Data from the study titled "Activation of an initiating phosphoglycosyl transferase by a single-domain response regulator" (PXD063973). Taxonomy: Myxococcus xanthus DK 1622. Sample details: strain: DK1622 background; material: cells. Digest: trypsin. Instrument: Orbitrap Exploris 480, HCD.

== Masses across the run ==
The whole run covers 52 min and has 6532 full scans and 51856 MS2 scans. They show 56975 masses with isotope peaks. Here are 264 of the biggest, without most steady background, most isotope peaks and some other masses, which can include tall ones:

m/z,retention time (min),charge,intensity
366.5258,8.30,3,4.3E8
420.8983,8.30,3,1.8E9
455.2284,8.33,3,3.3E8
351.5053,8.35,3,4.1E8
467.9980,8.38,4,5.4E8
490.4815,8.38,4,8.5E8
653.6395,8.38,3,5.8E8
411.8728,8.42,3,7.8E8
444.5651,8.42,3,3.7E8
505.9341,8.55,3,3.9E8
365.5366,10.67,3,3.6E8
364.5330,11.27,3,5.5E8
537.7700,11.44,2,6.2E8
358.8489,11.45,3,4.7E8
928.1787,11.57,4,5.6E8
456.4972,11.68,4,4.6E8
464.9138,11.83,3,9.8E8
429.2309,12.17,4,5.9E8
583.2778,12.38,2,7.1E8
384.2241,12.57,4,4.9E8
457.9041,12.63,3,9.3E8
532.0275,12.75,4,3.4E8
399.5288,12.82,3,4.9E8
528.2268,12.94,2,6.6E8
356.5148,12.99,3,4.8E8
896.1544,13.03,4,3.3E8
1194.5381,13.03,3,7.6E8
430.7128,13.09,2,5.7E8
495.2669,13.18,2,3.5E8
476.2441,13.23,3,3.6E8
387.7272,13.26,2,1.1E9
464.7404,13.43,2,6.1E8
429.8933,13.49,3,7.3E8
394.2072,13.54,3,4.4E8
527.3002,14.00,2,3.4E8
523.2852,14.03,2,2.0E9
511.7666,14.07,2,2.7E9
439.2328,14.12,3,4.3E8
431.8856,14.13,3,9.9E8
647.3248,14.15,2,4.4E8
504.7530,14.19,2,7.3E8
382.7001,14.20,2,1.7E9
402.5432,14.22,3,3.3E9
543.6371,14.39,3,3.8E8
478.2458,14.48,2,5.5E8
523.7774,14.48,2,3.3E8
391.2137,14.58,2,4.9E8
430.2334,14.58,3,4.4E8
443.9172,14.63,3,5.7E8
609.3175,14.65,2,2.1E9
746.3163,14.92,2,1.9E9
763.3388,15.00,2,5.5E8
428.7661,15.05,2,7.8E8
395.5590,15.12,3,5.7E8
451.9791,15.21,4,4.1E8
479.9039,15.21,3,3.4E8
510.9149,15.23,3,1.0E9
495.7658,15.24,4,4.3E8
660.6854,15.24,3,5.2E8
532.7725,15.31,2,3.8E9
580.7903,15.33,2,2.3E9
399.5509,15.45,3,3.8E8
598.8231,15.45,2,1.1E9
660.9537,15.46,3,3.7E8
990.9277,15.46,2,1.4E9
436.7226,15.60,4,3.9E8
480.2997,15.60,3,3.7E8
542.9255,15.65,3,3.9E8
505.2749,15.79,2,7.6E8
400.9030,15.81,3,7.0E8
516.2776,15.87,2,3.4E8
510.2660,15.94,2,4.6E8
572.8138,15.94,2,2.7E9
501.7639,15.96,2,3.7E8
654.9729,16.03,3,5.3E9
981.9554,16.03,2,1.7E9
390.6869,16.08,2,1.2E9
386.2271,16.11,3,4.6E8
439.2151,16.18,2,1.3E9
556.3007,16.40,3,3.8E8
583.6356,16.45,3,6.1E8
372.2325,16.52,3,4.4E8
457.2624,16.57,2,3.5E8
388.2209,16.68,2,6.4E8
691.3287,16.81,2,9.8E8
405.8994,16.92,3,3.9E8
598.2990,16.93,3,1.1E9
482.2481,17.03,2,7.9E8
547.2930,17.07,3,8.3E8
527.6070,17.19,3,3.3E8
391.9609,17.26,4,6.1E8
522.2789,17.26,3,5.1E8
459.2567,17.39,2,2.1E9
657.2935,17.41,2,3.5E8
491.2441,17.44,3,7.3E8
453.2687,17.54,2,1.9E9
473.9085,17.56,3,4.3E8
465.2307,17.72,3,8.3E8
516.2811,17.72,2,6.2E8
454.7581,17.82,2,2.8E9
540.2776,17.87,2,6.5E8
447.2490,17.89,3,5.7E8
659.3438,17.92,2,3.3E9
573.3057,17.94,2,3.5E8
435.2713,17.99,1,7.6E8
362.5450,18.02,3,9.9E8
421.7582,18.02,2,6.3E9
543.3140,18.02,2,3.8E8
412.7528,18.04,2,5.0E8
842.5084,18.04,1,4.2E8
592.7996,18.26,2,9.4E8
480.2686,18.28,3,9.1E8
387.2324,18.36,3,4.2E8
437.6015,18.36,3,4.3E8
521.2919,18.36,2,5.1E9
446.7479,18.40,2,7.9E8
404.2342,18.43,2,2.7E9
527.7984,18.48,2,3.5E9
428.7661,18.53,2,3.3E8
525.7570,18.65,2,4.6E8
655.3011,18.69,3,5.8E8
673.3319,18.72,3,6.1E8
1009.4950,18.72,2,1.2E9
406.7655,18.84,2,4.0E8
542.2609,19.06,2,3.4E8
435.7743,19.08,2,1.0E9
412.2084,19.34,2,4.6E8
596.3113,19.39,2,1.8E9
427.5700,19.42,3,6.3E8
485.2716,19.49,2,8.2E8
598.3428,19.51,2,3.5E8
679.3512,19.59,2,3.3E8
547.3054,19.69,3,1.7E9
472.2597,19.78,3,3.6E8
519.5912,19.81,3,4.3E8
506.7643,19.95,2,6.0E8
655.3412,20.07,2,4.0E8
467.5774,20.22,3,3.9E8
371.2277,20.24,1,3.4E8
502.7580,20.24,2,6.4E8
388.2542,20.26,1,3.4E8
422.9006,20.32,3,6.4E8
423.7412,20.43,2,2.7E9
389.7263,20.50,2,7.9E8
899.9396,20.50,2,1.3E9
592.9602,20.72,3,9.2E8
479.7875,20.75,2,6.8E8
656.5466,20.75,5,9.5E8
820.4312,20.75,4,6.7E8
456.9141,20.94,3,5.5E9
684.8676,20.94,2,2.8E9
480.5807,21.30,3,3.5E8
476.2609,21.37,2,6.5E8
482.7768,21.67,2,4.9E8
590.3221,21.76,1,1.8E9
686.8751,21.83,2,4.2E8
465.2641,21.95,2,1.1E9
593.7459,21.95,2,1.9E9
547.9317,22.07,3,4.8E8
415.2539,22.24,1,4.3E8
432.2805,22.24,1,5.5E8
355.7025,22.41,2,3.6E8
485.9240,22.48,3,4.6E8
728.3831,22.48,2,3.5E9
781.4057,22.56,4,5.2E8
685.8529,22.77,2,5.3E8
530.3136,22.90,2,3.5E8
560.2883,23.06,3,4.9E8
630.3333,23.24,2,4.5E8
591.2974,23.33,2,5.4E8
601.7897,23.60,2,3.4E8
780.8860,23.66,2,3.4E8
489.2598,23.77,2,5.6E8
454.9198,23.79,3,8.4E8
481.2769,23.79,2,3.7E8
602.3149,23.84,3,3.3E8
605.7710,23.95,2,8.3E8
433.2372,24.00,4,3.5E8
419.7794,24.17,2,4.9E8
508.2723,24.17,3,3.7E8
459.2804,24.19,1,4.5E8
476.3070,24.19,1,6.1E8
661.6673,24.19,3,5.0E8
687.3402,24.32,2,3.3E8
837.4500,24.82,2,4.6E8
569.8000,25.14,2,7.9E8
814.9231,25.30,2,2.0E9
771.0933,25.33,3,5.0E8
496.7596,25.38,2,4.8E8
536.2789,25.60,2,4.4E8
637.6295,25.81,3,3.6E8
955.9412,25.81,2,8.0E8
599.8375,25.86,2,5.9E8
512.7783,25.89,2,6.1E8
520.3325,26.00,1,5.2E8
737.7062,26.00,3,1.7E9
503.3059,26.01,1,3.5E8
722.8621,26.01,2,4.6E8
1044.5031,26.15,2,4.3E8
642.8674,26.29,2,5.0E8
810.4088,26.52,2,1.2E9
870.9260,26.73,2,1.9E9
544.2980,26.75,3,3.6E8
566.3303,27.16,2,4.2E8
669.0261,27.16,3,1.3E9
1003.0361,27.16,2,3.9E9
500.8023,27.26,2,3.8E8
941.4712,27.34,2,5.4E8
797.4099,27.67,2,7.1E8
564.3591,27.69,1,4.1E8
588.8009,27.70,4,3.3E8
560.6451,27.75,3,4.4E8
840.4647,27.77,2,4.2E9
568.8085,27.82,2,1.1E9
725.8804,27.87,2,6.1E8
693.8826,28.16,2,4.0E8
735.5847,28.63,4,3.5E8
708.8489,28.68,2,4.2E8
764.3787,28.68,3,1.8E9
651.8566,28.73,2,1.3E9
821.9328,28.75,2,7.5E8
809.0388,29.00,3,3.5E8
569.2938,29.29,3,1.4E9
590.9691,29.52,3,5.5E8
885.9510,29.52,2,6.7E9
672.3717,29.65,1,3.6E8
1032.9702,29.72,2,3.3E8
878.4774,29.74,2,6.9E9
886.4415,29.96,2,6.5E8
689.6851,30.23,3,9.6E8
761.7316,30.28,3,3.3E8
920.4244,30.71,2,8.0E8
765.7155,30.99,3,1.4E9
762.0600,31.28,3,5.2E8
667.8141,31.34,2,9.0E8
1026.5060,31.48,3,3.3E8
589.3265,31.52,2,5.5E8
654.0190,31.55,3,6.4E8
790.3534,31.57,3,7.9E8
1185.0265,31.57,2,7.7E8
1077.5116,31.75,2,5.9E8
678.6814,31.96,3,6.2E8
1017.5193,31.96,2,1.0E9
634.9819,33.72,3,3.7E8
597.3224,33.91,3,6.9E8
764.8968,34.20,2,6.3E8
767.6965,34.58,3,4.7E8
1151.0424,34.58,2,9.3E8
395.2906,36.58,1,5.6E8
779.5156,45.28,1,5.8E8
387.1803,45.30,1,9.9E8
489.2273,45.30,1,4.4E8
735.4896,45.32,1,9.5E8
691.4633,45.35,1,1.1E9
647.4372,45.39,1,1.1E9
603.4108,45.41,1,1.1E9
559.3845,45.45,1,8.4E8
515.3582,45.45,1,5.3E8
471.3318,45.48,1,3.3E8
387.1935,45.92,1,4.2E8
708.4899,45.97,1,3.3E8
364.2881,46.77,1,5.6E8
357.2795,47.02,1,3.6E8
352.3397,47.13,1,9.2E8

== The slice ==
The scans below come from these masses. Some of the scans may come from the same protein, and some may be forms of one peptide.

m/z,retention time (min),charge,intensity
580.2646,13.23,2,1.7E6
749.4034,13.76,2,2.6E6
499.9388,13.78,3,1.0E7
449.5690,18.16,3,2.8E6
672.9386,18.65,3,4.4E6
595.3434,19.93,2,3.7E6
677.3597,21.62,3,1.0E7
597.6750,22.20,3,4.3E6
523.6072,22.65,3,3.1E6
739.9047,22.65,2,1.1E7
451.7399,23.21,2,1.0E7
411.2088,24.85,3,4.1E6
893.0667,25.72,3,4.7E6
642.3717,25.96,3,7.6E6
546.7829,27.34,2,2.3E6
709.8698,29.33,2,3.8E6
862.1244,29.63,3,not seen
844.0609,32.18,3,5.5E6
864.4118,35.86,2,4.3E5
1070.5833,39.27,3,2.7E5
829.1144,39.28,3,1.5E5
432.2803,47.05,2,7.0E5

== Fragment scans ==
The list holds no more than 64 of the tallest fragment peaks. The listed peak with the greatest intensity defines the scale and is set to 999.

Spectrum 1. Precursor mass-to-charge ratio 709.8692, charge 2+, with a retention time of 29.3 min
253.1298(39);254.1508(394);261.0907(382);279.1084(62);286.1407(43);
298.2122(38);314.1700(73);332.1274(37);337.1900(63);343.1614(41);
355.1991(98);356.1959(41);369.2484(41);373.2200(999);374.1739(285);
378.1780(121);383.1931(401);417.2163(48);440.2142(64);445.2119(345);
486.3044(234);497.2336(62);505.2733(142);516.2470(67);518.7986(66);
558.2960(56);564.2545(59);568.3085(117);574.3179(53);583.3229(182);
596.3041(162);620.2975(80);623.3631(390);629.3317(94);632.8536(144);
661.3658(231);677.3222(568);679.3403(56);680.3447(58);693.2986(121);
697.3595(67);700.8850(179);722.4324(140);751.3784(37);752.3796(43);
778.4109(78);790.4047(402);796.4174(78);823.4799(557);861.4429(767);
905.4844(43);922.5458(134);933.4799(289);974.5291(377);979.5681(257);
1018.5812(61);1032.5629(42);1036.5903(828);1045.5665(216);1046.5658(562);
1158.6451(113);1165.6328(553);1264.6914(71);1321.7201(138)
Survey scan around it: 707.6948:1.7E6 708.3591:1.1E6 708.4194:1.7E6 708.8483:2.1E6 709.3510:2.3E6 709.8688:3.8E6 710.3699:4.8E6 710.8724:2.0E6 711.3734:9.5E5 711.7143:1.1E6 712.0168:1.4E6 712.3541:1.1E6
Labelled peaks: y5 (505.2733), y6 (620.2975), y7 (677.3222), y8 (790.4047), y9 (861.4429), y10 (974.5291), y11 (1045.5665), y12 (1158.6451), b2 (261.0907), b3 (374.1739), b4 (445.2119), b5 (558.2960), b6 (629.3317), a4 (417.2163), int. LGD (286.1407), int. LAI (298.2122), int. ELA (314.1700), int. LAIA (369.2484)
Top hit: MELAIALGDATTGR
Confidence in the match: 99%

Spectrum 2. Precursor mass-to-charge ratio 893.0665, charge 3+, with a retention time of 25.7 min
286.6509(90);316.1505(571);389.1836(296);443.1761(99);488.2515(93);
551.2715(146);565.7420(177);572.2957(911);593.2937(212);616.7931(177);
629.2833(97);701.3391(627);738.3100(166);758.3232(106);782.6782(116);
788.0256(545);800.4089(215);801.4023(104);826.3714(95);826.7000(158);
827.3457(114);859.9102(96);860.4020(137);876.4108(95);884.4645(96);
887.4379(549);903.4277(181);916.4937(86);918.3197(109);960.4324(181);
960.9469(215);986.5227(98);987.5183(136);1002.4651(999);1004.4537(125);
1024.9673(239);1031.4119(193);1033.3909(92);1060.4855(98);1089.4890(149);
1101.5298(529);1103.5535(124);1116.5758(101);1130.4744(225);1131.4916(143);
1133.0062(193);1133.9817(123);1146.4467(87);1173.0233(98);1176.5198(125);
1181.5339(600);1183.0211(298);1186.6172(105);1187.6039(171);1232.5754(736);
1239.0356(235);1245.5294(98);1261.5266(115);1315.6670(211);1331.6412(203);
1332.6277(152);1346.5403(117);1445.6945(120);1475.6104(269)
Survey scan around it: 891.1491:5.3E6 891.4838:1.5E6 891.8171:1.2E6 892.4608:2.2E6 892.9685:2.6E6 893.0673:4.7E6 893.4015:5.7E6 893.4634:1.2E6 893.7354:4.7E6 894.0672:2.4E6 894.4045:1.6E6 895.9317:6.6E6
Labelled peaks: y4 (572.2957), y4++ (286.6509), y5 (701.3391), y6 (800.4089), y7 (887.4379), y8 (1002.4651), y9 (1101.5298), y9++ (551.2715), y10 (1232.5754), y10++ (616.7931), y11 (1331.6412), y15++ (859.9102), y16++ (903.4277), y17++ (960.4324), y18++ (1024.9673), y19++ (1089.4890), y20++ (1133.0062), y21++ (1181.5339), y21+++ (788.0256), y22++ (1239.0356), b3 (316.1505), b6 (629.2833), b7 (758.3232), b13 (1346.5403), y21-NH3++ (1173.0233), int. PSEE (443.1761)
Top hit: SLDPSEENSGGC(+57.02)LVMVDSVEPYHR
Confidence in the match: 99%

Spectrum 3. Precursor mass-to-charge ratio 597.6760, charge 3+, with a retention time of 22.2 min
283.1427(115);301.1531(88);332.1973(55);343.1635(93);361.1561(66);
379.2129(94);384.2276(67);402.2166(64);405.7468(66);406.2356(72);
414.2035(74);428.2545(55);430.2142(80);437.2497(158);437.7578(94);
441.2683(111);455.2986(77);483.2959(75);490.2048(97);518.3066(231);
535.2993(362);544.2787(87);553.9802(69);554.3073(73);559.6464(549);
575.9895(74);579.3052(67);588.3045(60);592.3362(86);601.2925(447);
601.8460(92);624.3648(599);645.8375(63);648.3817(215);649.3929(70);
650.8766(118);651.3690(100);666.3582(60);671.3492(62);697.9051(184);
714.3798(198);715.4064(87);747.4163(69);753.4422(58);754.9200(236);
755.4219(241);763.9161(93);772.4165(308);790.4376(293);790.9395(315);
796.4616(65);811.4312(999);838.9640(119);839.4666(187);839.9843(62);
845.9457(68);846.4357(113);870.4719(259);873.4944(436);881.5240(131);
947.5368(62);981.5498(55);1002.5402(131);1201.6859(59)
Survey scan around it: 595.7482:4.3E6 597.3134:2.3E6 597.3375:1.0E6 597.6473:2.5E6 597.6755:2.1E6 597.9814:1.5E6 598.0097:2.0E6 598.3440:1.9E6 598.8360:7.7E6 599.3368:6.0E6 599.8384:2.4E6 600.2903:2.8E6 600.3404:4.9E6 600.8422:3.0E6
Labelled peaks: y5 (601.2925), y5++ (301.1531), y6 (714.3798), y7 (811.4312), y9 (981.5498), b7++ (405.7468), b8 (881.5240), b8++ (441.2683)
Top hit: ALKQQLQAVPLPEEAR
Confidence in the match: 90%
Probable co-eluting peptide: VM(+15.99)NEVAKEPQLGVFGR, charge 3, m/z 597.31; its peaks: b3 (361.1561), y3 (379.2129), y5 (535.2993), y6 (648.3817), y8 (873.4944), y9 (1002.5402)

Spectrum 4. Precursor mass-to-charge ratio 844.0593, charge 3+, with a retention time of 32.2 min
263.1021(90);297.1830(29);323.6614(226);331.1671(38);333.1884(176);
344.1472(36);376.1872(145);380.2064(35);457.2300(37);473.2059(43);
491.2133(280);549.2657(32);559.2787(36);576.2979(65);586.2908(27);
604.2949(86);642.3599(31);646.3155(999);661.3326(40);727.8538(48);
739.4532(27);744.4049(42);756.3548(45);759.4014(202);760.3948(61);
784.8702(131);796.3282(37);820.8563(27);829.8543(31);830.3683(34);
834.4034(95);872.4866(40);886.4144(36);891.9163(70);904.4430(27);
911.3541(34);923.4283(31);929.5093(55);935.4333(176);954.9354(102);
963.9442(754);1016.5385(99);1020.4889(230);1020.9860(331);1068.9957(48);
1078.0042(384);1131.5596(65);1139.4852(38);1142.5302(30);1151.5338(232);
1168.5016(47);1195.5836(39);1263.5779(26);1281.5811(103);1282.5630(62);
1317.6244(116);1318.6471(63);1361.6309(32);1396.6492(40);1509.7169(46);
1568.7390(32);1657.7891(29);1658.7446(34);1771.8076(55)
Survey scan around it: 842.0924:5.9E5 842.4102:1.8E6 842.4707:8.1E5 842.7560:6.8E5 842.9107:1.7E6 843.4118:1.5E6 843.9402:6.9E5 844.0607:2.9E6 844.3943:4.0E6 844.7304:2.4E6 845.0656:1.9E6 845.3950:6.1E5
Labelled peaks: y3 (333.1884), y5 (549.2657), y6 (646.3155), y6++ (323.6614), y7 (759.4014), y7++ (380.2064), y8 (872.4866), y9 (929.5093), y10 (1016.5385), y11 (1131.5596), y13 (1317.6244), y14++ (727.8538), y15++ (756.3548), y16 (1568.7390), y16++ (784.8702), y17++ (834.4034), y18++ (891.9163), y19++ (935.4333), y20++ (963.9442), y21++ (1020.4889), y22++ (1078.0042), y23++ (1151.5338), b3 (376.1872), b4 (491.2133), b5 (604.2949), b17++ (829.8543), y20-H2O++ (954.9354), y22-H2O++ (1068.9957), y23-H2O++ (1142.5302), b4-H2O (473.2059), b5-H2O (586.2908), b17-H2O++ (820.8563), int. FD (263.1021), y21++ 13C (1020.9860)
Top hit: DLFDLGSDVGGHGEDSGLLPTDTGR
Confidence in the match: 99%

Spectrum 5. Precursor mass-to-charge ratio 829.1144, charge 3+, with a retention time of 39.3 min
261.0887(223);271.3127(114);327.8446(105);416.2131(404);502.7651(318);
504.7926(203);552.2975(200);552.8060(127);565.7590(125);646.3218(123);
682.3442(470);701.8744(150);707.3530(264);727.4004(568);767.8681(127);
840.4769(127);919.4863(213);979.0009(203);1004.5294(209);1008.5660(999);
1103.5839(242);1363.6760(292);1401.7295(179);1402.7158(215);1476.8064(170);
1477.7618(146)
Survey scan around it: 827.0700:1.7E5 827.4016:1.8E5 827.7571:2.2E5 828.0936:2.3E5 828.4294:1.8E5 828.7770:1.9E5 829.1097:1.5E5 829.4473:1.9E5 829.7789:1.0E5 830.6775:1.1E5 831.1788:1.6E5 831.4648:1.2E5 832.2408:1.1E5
Labelled peaks: y4 (416.2131), y7 (727.4004), y8 (840.4769), y10 (1008.5660), y10++ (504.7926), b6 (707.3530), b9 (1004.5294), b9++ (502.7651), b10 (1103.5839), b10++ (552.2975), b12 (1363.6760), b12++ (682.3442), int. ME (261.0887)
Top hit: LPEHMVPSLVMELPALPLTPN(+0.98)GK as its M+1 isotope
Confidence in the match: 65%

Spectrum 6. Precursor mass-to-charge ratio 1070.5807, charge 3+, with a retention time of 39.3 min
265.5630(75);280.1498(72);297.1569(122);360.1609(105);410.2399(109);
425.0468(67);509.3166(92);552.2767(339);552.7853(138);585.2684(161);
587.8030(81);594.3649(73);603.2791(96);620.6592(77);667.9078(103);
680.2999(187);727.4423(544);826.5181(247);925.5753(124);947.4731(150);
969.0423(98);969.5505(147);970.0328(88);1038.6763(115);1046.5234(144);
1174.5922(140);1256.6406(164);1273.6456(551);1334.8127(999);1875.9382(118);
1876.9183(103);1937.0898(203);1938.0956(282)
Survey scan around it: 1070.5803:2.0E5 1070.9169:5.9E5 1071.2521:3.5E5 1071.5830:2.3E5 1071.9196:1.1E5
Labelled peaks: y6 (727.4423), y7 (826.5181), y8 (925.5753), y9 (1038.6763), y12 (1334.8127), y12++ (667.9078), y18 (1937.0898), y18++ (969.0423), b6 (680.2999), b9 (947.4731), b10 (1046.5234), b11++ (552.2767), b12 (1174.5922), b12++ (587.8030), b13 (1273.6456), b19 (1875.9382), b13-NH3 (1256.6406), int. PAQ (297.1569), int. PAQL (410.2399), int. PFDGSV (603.2791), y18++ 13C (969.5505), y18 13C (1938.0956)
Top hit: QADHDIPVAVGAVPFDGSVPAQLVVPLTLQR
Confidence in the match: 90%

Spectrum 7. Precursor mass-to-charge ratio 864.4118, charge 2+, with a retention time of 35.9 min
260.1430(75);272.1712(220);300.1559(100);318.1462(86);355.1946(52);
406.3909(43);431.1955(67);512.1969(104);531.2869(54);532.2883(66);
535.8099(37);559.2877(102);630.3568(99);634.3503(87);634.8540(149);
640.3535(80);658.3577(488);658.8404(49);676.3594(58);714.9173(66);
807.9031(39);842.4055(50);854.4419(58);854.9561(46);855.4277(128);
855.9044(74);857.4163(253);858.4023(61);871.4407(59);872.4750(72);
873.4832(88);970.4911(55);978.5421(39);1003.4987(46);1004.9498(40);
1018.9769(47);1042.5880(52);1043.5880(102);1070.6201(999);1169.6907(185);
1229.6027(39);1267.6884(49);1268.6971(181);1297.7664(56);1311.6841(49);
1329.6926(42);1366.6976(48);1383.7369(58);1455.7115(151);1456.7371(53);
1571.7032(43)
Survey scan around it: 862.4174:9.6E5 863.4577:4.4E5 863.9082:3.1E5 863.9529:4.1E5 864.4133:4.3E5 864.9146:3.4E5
Labelled peaks: -
Top hit: unknown

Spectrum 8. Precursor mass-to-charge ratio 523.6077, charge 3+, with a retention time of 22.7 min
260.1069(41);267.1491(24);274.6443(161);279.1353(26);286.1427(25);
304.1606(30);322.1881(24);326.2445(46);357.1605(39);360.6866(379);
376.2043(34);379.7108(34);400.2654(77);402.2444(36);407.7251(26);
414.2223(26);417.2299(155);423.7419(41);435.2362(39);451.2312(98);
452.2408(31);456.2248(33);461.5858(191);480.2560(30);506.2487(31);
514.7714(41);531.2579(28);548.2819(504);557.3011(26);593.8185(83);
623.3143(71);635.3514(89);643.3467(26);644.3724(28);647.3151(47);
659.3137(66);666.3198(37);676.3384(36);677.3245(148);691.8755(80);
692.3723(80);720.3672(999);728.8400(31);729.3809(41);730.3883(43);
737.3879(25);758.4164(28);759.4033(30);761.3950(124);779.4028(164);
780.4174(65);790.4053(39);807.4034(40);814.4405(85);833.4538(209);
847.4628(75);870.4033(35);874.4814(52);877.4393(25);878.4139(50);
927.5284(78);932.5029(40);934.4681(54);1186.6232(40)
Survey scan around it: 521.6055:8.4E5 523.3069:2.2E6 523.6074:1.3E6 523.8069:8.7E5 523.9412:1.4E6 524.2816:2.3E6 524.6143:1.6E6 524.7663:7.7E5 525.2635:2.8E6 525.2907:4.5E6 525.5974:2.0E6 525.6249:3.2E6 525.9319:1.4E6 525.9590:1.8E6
Labelled peaks: y2 (304.1606), y4 (548.2819), y4++ (274.6443), y5 (677.3245), y6 (790.4053), y7 (877.4393), y8 (934.4681), b3 (322.1881), b4 (451.2312), b6 (635.3514), b7 (692.3723), b8 (779.4028), y4-NH3 (531.2579), y5-H2O (659.3137), b8-H2O (761.3950), b9-H2O (874.4814)
Top hit: LAHEAIGSIEPFER
Confidence in the match: 99%
Probable co-eluting peptide: TSPVC(+57.02)VLGEDIPKR, charge 3, m/z 524.28; its peaks: y3 (400.2654), y7 (814.4405), y8 (927.5284), y10 (1186.6232)

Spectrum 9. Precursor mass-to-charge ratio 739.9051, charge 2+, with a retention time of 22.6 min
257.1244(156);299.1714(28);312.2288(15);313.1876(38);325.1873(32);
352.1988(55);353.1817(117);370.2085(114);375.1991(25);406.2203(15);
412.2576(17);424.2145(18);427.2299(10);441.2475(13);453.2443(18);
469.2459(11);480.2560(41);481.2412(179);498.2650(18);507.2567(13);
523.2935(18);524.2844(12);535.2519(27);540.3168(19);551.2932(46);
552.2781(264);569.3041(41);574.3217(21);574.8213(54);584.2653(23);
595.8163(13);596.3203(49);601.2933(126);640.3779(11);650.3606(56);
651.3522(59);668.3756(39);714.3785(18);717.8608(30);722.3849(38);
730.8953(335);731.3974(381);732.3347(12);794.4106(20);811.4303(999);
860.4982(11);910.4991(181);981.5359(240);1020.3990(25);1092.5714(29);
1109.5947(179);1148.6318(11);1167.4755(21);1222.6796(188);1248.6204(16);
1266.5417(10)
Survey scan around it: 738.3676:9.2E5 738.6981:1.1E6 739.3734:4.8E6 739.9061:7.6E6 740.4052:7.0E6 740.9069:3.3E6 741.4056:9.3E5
Compared with scan 3, this peptide measures about 312.21 Da lighter. Recurring here: that scan's y5, y6, y7 and y9. Moved by the same mass: scan 3's b8 to 569.3041 (b5 here).
Labelled peaks: y3 (375.1991), y5 (601.2933), y6 (714.3785), y7 (811.4303), y7++ (406.2203), y8 (910.4991), y9 (981.5359), y10 (1109.5947), y11 (1222.6796), b2 (257.1244), b3 (370.2085), b4 (498.2650), b5 (569.3041), b6 (668.3756), y5-NH3 (584.2653), y7-NH3 (794.4106), y10-NH3 (1092.5714), b3-H2O (352.1988), b3-NH3 (353.1817), b4-H2O (480.2560), b4-NH3 (481.2412), b5-H2O (551.2932), b5-NH3 (552.2781), b6-H2O (650.3606), b6-NH3 (651.3522), b8-H2O (860.4982), a6 (640.3779), parent-H2O++ (730.8953), int. QAV (299.1714), int. LQA (313.1876), int. LQAV (412.2576), int. QLQA (441.2475), parent-H2O++ 13C (731.3974)
Top hit: QQLQAVPLPEEAR
Confidence in the match: 99%

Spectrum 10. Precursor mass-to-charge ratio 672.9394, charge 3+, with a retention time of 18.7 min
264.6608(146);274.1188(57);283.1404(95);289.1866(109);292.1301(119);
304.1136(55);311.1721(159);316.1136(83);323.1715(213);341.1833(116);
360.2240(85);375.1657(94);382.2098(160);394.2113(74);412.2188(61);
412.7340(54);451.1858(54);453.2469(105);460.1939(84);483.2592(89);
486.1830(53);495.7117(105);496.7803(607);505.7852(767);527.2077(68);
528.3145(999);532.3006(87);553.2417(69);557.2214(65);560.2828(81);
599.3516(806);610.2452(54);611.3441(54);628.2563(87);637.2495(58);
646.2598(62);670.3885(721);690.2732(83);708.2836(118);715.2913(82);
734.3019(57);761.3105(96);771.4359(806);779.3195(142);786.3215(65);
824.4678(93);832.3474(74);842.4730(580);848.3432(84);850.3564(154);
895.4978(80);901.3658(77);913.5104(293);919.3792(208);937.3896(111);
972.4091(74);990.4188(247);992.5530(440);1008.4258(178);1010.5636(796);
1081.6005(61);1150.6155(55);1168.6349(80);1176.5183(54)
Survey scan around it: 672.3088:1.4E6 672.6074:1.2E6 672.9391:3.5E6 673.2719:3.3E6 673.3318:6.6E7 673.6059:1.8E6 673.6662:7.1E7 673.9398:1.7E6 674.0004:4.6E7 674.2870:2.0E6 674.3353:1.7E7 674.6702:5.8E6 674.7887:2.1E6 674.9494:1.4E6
Labelled peaks: -
Top hit: no confident match
Seems to contain ions of: GFSTDEAAASAPAATAAPAAAAK, charge 3, m/z 673.33; its peaks: y3 (289.1866), b3 (292.1301), y4 (360.2240), y6 (528.3145), y7 (599.3516), b6 (637.2495), y8 (670.3885), b7 (708.2836), y9 (771.4359), b8 (779.3195), y10 (842.4730), b9 (850.3564), y11 (913.5104), b10 (937.3896), b11 (1008.4258), y12 (1010.5636), y13 (1081.6005), y14 (1168.6349), b13 (1176.5183)

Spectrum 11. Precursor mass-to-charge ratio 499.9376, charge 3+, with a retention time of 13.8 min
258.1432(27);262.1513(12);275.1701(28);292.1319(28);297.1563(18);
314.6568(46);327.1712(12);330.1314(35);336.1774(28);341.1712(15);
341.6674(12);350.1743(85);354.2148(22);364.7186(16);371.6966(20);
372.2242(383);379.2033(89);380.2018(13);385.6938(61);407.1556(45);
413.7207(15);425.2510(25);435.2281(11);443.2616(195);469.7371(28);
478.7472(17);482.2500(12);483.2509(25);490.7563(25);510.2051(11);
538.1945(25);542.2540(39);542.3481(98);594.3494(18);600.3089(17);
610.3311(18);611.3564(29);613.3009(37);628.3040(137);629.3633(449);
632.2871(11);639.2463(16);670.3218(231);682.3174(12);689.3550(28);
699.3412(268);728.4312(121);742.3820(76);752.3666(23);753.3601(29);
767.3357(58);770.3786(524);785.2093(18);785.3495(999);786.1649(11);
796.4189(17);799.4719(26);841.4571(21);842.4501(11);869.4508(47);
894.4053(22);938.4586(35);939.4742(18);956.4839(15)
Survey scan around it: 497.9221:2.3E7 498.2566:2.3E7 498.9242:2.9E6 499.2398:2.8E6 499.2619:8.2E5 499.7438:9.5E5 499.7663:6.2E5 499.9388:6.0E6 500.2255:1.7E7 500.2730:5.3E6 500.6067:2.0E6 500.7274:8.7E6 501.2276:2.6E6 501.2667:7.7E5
Labelled peaks: y3 (275.1701), y4 (372.2242), y5 (443.2616), y7 (629.3633), y8 (728.4312), y8++ (364.7186), y9 (799.4719), b5 (628.3040), b5++ (314.6568), b6 (699.3412), b6++ (350.1743), b7 (770.3786), b7++ (385.6938), b8 (869.4508), b8++ (435.2281), b9 (956.4839), b9++ (478.7472), y3-NH3 (258.1432), y4-H2O (354.2148), y7-H2O (611.3564), b6-NH3 (682.3174), b6-H2O++ (341.1712), b6-NH3++ (341.6674), b7-H2O (752.3666), b7-NH3 (753.3601), b9-H2O (938.4586), b9-H2O++ (469.7371), a5 (600.3089), a7 (742.3820), a8 (841.4571), int. APGA (297.1563)
Top hit: QRVDEAAVSVAPGAK
Confidence in the match: 99%
Probable co-eluting peptide: DVDGAYMTK, charge 2, m/z 500.23; its peaks: b3 (330.1314), y3 (379.2033), y5 (613.3009), y6 (670.3218), y7 (785.3495)

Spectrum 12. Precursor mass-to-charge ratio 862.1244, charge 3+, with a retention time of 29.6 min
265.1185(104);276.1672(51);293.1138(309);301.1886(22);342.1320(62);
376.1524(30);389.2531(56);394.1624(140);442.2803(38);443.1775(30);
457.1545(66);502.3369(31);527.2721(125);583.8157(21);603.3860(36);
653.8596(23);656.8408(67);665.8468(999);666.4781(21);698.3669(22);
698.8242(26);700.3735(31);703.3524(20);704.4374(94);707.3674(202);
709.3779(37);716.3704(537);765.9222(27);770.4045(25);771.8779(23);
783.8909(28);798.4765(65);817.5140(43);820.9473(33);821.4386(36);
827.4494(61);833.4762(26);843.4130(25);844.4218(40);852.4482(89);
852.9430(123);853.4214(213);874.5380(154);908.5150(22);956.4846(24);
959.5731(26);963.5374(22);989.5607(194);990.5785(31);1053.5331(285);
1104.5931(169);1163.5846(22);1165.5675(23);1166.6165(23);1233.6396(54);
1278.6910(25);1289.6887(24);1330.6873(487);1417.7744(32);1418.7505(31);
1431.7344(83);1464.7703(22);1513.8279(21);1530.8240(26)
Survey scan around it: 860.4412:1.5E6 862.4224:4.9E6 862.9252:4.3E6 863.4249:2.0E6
Labelled peaks: y4 (442.2803), y8 (770.4045), y9 (827.4494), y10 (956.4846), y11 (1053.5331), y11++ (527.2721), y12 (1166.6165), y12++ (583.8157), b12 (1289.6887), b13++ (709.3779), b14 (1530.8240), b14++ (765.9222), b13-H2O++ (700.3735), b14-NH3 (1513.8279)
Top hit: QSDQLPSHVLLAQLPEGGAAEPLGR as its M+1 isotope
Confidence in the match: 65%

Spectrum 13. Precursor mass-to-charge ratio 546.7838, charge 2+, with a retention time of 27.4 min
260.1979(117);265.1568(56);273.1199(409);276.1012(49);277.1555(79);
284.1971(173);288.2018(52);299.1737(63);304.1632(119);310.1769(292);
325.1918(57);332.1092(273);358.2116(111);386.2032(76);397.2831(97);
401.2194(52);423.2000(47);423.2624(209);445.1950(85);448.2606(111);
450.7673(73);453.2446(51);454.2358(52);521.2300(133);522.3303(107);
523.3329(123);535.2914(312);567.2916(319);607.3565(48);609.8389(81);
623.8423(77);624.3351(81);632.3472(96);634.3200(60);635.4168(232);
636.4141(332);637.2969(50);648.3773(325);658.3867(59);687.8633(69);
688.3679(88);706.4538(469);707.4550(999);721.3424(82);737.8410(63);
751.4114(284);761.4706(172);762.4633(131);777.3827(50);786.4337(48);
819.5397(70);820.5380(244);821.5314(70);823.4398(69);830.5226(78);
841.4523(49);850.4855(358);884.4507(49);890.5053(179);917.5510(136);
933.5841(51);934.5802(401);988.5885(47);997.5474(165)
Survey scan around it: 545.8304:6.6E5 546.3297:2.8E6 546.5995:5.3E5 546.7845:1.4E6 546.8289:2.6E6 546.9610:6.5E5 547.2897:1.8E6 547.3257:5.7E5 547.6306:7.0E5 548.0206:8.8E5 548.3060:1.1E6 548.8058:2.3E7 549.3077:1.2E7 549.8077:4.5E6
Labelled peaks: y2 (260.1979), y4 (448.2606), y5 (535.2914), y6 (648.3773), y8 (890.5053), b3 (332.1092), b4 (445.1950)
Top hit: SDELLSGMLK
Confidence in the match: 99%

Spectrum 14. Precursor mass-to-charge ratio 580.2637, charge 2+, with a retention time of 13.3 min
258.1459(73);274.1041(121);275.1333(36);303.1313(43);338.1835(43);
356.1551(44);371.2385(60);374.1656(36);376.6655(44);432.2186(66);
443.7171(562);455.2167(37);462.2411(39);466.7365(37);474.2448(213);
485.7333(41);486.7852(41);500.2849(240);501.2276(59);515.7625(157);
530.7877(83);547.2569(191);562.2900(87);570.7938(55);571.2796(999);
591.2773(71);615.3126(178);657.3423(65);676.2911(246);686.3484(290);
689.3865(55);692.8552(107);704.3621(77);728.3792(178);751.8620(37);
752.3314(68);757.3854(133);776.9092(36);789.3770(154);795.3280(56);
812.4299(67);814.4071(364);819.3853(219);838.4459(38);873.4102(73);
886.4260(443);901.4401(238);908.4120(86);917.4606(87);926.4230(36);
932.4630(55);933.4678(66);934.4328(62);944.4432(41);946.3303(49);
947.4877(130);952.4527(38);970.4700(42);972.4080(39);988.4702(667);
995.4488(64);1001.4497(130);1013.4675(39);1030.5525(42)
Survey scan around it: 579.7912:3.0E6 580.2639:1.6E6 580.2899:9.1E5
Labelled peaks: y3 (432.2186), y4 (547.2569), y5 (676.2911), y6 (789.3770), y7 (886.4260), y7++ (443.7171), y8 (1001.4497), y8++ (501.2276), b3 (274.1041), int. DPLE (455.2167)
Top hit: SADPLEDQER
Confidence in the match: 99%

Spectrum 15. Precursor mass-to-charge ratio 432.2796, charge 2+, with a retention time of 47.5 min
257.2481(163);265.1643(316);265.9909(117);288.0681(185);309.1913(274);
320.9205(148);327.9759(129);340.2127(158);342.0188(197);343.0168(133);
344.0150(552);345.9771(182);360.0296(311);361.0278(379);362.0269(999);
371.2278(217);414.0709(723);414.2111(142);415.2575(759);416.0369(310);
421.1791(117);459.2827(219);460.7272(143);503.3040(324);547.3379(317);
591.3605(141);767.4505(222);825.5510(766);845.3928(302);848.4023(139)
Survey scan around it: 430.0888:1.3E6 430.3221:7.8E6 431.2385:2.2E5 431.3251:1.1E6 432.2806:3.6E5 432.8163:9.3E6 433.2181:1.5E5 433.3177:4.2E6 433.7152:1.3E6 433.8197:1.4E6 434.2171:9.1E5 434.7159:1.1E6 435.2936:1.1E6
Labelled peaks: -
Top hit: none found

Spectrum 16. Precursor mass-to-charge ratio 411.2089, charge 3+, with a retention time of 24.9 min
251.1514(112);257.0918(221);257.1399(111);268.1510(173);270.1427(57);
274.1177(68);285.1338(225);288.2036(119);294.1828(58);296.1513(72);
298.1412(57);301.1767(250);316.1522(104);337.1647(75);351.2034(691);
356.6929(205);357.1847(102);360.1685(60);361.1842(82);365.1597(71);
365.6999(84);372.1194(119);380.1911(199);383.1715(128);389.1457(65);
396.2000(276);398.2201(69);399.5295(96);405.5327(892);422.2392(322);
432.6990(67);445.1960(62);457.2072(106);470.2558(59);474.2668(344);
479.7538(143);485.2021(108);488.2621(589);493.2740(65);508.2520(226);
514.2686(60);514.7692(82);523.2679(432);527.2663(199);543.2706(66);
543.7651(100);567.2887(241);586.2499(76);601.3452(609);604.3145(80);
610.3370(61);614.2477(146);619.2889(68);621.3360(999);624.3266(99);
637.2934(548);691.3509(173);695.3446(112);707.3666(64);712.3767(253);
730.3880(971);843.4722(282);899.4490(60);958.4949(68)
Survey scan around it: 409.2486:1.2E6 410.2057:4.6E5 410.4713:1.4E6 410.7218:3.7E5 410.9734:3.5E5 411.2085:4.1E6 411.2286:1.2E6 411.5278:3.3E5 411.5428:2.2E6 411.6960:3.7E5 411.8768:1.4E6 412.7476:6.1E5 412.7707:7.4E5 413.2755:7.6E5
Labelled peaks: y3 (351.2034), y4 (488.2621), y5 (601.3452), y5++ (301.1767), y6 (730.3880), y6++ (365.6999), y7 (843.4722), y7++ (422.2392), y8 (958.4949), y8++ (479.7538), y9++ (523.2679), b2 (274.1177), b3 (389.1457), y6-H2O (712.3767), y6-H2O++ (356.6929), y6-NH3++ (357.1847), y9-H2O++ (514.2686), parent-NH3+++ (405.5327), int. LH (251.1514), int. HF-CO (257.1399), int. HF (285.1338), int. SDI-H2O (298.1412), int. SDI (316.1522), int. ELH (380.1911), int. LHF (398.2201), int. SDIE (445.1960), int. IELH (493.2740)
Top hit: WSDIELHFGK
Confidence in the match: 99%

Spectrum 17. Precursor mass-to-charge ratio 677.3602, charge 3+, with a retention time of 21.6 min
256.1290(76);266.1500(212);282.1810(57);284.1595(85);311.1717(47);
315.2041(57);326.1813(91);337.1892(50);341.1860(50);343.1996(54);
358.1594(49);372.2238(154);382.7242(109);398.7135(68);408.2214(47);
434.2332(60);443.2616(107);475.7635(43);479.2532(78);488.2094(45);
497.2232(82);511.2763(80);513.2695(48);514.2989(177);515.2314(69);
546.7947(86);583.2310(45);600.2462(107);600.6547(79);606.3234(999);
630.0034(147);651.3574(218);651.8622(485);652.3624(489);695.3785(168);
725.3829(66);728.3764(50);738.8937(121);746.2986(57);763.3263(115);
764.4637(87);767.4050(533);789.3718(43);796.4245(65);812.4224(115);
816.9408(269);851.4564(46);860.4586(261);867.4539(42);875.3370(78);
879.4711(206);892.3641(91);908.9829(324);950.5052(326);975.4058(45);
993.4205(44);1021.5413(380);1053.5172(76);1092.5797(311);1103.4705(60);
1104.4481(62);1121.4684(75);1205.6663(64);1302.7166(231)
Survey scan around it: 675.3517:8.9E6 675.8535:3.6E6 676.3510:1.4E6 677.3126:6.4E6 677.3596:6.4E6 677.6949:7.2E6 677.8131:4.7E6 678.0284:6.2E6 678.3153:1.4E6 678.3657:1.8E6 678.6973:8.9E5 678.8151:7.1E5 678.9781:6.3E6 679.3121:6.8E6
Labelled peaks: y3 (315.2041), y4 (372.2238), y5 (443.2616), y6 (514.2989), y7 (651.3574), y7++ (326.1813), y8++ (382.7242), y9 (879.4711), y10 (950.5052), y11 (1021.5413), y11++ (511.2763), y12 (1092.5797), y12++ (546.7947), y13 (1205.6663), y14 (1302.7166), y14++ (651.8622), y15++ (695.3785), y16++ (738.8937), y17++ (767.4050), y18++ (816.9408), y19++ (860.4586), y20++ (908.9829), y20+++ (606.3234), y21+++ (630.0034), b4 (311.1717), y19-H2O++ (851.4564), int. APS (256.1290), int. PSV-H2O (266.1500), int. PLA (282.1810), int. PSV (284.1595), y14++ 13C (652.3624)
Top hit: AAAPSVGSSPLAAADIHAAGPAK
Confidence in the match: 99%

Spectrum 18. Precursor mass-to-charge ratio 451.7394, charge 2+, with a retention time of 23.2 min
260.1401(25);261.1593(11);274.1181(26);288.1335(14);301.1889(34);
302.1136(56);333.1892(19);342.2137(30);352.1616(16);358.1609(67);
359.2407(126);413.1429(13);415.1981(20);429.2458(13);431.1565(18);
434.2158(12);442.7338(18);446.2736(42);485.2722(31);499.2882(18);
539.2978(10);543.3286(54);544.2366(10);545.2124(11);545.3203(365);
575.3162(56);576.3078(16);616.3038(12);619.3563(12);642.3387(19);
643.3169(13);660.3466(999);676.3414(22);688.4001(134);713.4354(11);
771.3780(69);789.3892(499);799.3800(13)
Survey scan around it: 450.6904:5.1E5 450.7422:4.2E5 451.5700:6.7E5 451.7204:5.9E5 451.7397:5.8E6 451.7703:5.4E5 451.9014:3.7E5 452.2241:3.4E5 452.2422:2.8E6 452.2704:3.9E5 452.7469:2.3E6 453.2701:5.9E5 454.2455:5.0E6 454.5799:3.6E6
Labelled peaks: y3 (359.2407), y4 (545.3203), y5 (660.3466), y6 (789.3892), b3 (358.1609), b4 (544.2366), y3-NH3 (342.2137), y5-H2O (642.3387), y5-NH3 (643.3169), y6-H2O (771.3780), parent-H2O++ (442.7338), int. DW-CO (274.1181), int. DW (302.1136), int. EDW-H2O (413.1429), int. DWL (415.1981), int. EDW (431.1565)
Top hit: LEDWLAR
Confidence in the match: 99%

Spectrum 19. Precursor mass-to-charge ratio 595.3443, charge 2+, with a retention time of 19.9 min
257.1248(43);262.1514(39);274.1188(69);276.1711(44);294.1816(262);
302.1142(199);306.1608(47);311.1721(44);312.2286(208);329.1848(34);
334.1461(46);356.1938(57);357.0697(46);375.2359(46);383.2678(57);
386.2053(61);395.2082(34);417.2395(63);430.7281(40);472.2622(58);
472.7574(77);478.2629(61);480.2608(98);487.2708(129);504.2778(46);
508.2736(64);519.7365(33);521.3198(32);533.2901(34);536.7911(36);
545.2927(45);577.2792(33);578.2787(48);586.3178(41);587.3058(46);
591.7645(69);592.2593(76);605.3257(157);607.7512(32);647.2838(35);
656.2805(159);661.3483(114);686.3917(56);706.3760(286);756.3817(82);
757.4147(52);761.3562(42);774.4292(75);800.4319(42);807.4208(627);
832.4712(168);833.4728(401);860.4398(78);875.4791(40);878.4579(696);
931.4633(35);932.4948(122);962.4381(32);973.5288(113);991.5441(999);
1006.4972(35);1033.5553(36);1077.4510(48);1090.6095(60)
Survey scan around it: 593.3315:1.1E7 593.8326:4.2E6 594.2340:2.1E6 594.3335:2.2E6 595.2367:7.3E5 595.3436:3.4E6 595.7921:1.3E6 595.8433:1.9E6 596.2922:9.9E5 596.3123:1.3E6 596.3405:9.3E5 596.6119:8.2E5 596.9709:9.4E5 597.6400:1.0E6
Labelled peaks: y2 (262.1514), y3 (375.2359), y4 (504.2778), y5 (605.3257), y6 (706.3760), y7 (807.4208), y8 (878.4579), y9 (991.5441), y10 (1090.6095), b3 (312.2286), b4 (383.2678), y7-H2O++ (395.2082), y8-H2O++ (430.7281), y9-H2O (973.5288), y9-H2O++ (487.2708)
Top hit: VVLATTTELSR
Confidence in the match: 99%
Probable co-eluting peptide: SATGTLQQVMR, charge 2, m/z 596.31; its peaks: y2 (306.1608), y4 (533.2901), y5 (661.3483), y6 (774.4292), y7 (875.4791), y8 (932.4948)

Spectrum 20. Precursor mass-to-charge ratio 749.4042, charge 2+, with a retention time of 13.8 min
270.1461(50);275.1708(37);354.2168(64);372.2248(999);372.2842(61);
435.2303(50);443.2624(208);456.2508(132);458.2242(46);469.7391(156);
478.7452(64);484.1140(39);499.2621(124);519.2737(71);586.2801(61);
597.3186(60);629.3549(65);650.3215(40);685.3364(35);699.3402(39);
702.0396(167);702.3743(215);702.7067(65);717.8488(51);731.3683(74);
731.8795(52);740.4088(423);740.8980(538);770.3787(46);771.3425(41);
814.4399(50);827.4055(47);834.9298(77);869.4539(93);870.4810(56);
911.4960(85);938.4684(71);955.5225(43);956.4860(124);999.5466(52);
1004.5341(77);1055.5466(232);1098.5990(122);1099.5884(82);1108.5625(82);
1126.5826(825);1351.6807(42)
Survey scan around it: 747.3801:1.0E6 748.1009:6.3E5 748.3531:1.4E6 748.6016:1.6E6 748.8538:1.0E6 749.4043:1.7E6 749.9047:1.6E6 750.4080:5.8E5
Same neutral mass as scan 11, in a different charge state and at about the same time. The peaks in common include that scan's b8, b8++, b9, b9++, y3, y4, y5 and y7.
Labelled peaks: y3 (275.1708), y4 (372.2248), y5 (443.2624), y7 (629.3549), y11 (999.5466), b4 (499.2621), b6 (699.3402), b7 (770.3787), b8 (869.4539), b8++ (435.2303), b9 (956.4860), b9++ (478.7452), b10 (1055.5466), b11 (1126.5826), b14 (1351.6807), b9-H2O (938.4684), b9-H2O++ (469.7391), b10-H2O++ (519.2737), b11-H2O (1108.5625), parent-H2O++ (740.4088), parent-NH3++ (740.8980)
Top hit: QRVDEAAVSVAPGAK
Confidence in the match: 99%

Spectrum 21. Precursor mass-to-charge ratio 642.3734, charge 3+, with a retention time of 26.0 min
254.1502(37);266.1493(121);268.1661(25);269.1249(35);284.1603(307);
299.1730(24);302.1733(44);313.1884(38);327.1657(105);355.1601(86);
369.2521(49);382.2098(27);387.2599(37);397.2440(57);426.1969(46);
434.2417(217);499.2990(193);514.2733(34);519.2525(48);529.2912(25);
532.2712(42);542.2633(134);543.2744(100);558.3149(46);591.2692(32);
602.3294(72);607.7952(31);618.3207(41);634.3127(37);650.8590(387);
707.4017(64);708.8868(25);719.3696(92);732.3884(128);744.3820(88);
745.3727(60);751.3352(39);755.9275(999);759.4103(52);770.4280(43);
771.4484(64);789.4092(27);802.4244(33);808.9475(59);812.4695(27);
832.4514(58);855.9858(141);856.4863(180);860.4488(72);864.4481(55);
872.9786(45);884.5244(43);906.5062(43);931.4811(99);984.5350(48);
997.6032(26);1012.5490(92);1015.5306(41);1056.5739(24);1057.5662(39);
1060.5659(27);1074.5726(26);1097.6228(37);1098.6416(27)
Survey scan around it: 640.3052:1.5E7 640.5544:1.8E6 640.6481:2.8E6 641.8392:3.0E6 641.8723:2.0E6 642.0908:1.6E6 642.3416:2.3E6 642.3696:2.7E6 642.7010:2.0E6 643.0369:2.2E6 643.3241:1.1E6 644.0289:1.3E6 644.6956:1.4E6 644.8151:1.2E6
Labelled peaks: y5 (499.2990), y12++ (602.3294), y13++ (650.8590), y14++ (707.4017), y15++ (755.9275), y16++ (812.4695), y17++ (855.9858), y18++ (906.5062), b3 (302.1733), b3-H2O (284.1603), b4-H2O (397.2440), int. PVG (254.1502), int. PPA (266.1493), int. APV (268.1661), y17++ 13C (856.4863)
Top hit: ITSLPLPPAARPPDAPVGR
Confidence in the match: 90%

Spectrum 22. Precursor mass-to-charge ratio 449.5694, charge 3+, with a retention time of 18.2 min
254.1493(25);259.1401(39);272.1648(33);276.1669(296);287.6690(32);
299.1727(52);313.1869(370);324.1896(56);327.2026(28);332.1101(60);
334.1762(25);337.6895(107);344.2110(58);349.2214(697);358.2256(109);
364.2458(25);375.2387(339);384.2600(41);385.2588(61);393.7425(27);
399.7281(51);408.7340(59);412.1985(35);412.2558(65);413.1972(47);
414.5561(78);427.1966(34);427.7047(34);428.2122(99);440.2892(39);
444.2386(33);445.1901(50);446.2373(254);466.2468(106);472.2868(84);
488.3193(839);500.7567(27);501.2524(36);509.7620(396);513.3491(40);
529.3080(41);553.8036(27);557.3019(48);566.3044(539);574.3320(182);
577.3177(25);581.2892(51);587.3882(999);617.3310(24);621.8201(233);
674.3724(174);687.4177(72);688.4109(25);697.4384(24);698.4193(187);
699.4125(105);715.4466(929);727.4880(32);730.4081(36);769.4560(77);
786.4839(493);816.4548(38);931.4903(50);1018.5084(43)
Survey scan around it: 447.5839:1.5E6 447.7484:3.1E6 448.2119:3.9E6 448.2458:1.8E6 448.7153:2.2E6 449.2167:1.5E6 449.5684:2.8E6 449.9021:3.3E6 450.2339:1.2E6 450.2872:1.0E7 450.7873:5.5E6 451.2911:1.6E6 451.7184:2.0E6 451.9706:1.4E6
Labelled peaks: y4 (446.2373), y5 (574.3320), y5++ (287.6690), y6 (687.4177), y6++ (344.2110), y7 (816.4548), y7++ (408.7340), y8 (931.4903), y8++ (466.2468), y9 (1018.5084), y9++ (509.7620), y10++ (566.3044), y5-NH3 (557.3019), y7-H2O++ (399.7281), y9-H2O++ (500.7567), y9-NH3++ (501.2524), y11-NH3++ (621.8201), int. SDE (332.1101), int. LKAA (384.2600), int. LSDE (445.1901)
Top hit: SQLSDELKAAER
Confidence in the match: 99%
Probable co-eluting peptide: LAQVLVTR, charge 2, m/z 450.29; its peaks: y2 (276.1669), b3 (313.1869), y3 (375.2387), b4 (412.2558), y4 (488.3193), y5 (587.3882), y6 (715.4466), y7 (786.4839)

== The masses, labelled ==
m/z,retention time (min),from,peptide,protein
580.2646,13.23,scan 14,SADPLEDQER,isochorismate synthase (Q1D690)
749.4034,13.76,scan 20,QRVDEAAVSVAPGAK,Zinc finger/thioredoxin putative domain-containing protein (Q1D073)
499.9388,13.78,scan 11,QRVDEAAVSVAPGAK,Zinc finger/thioredoxin putative domain-containing protein (Q1D073)
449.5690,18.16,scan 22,SQLSDELKAAER,Glyoxalase (Q1DA78)
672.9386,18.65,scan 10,not assigned,-
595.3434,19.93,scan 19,VVLATTTELSR,Hsp33 family protein (Q1DDE0)
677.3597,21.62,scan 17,AAAPSVGSSPLAAADIHAAGPAK,Zinc finger/thioredoxin putative domain-containing protein (Q1D073)
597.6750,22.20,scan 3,ALKQQLQAVPLPEEAR,Glyoxalase (Q1DA78)
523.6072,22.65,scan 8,LAHEAIGSIEPFER,isochorismate synthase (Q1D690)
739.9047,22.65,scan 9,QQLQAVPLPEEAR,Glyoxalase (Q1DA78)
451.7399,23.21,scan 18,LEDWLAR,Glyoxalase (Q1DA78)
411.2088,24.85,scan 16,WSDIELHFGK,Glyoxalase (Q1DA78)
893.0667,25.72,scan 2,SLDPSEENSGGC(+57.02)LVMVDSVEPYHR,Glyoxalase (Q1DA78)
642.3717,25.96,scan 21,ITSLPLPPAARPPDAPVGR,Zinc finger/thioredoxin putative domain-containing protein (Q1D073)
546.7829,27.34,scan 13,SDELLSGMLK,Hsp33 family protein (Q1DDE0)
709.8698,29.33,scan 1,MELAIALGDATTGR,Glyoxalase (Q1DA78)
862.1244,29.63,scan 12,QSDQLPSHVLLAQLPEGGAAEPLGR as its M+1 isotope (uncertain),"Hsp33 family protein (Q1DDE0), if the peptide is right"
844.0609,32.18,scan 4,DLFDLGSDVGGHGEDSGLLPTDTGR,Zinc finger/thioredoxin putative domain-containing protein (Q1D073)
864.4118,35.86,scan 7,not assigned,-
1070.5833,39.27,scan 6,QADHDIPVAVGAVPFDGSVPAQLVVPLTLQR,isochorismate synthase (Q1D690)
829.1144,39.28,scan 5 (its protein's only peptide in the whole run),LPEHMVPSLVMELPALPLTPN(+0.98)GK as its M+1 isotope (uncertain),"Non-ribosomal peptide synthase (Q1D3S3), if the peptide is right (rests on one peptide)"
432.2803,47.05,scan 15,not assigned,-

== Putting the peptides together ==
- Scans 1, 2, 3, 9, 16, 18 and 22: 7 peptides of Glyoxalase (MXAN_2224, Q1DA78). These scans cover residues 67-76, 80-103 and 214-262 of its 280 residues.
- Scans 4, 11, 17, 20 and 21: 4 peptides of Zinc finger/thioredoxin putative domain-containing protein (MXAN_5813, Q1D073). These scans cover residues 122-140, 376-398, 499-523 and 735-749 of its 787 residues.
- Scans 6, 8 and 14: 3 peptides of isochorismate synthase (MXAN_3646, Q1D690). These scans cover residues 75-105, 234-243 and 327-340 of its 414 residues.
- Scans 13 and 19: 2 peptides of Hsp33 family protein (MXAN_1073, Q1DDE0). These scans cover residues 2-11 and 17-27 of its 294 residues. Scan 12 may belong here too.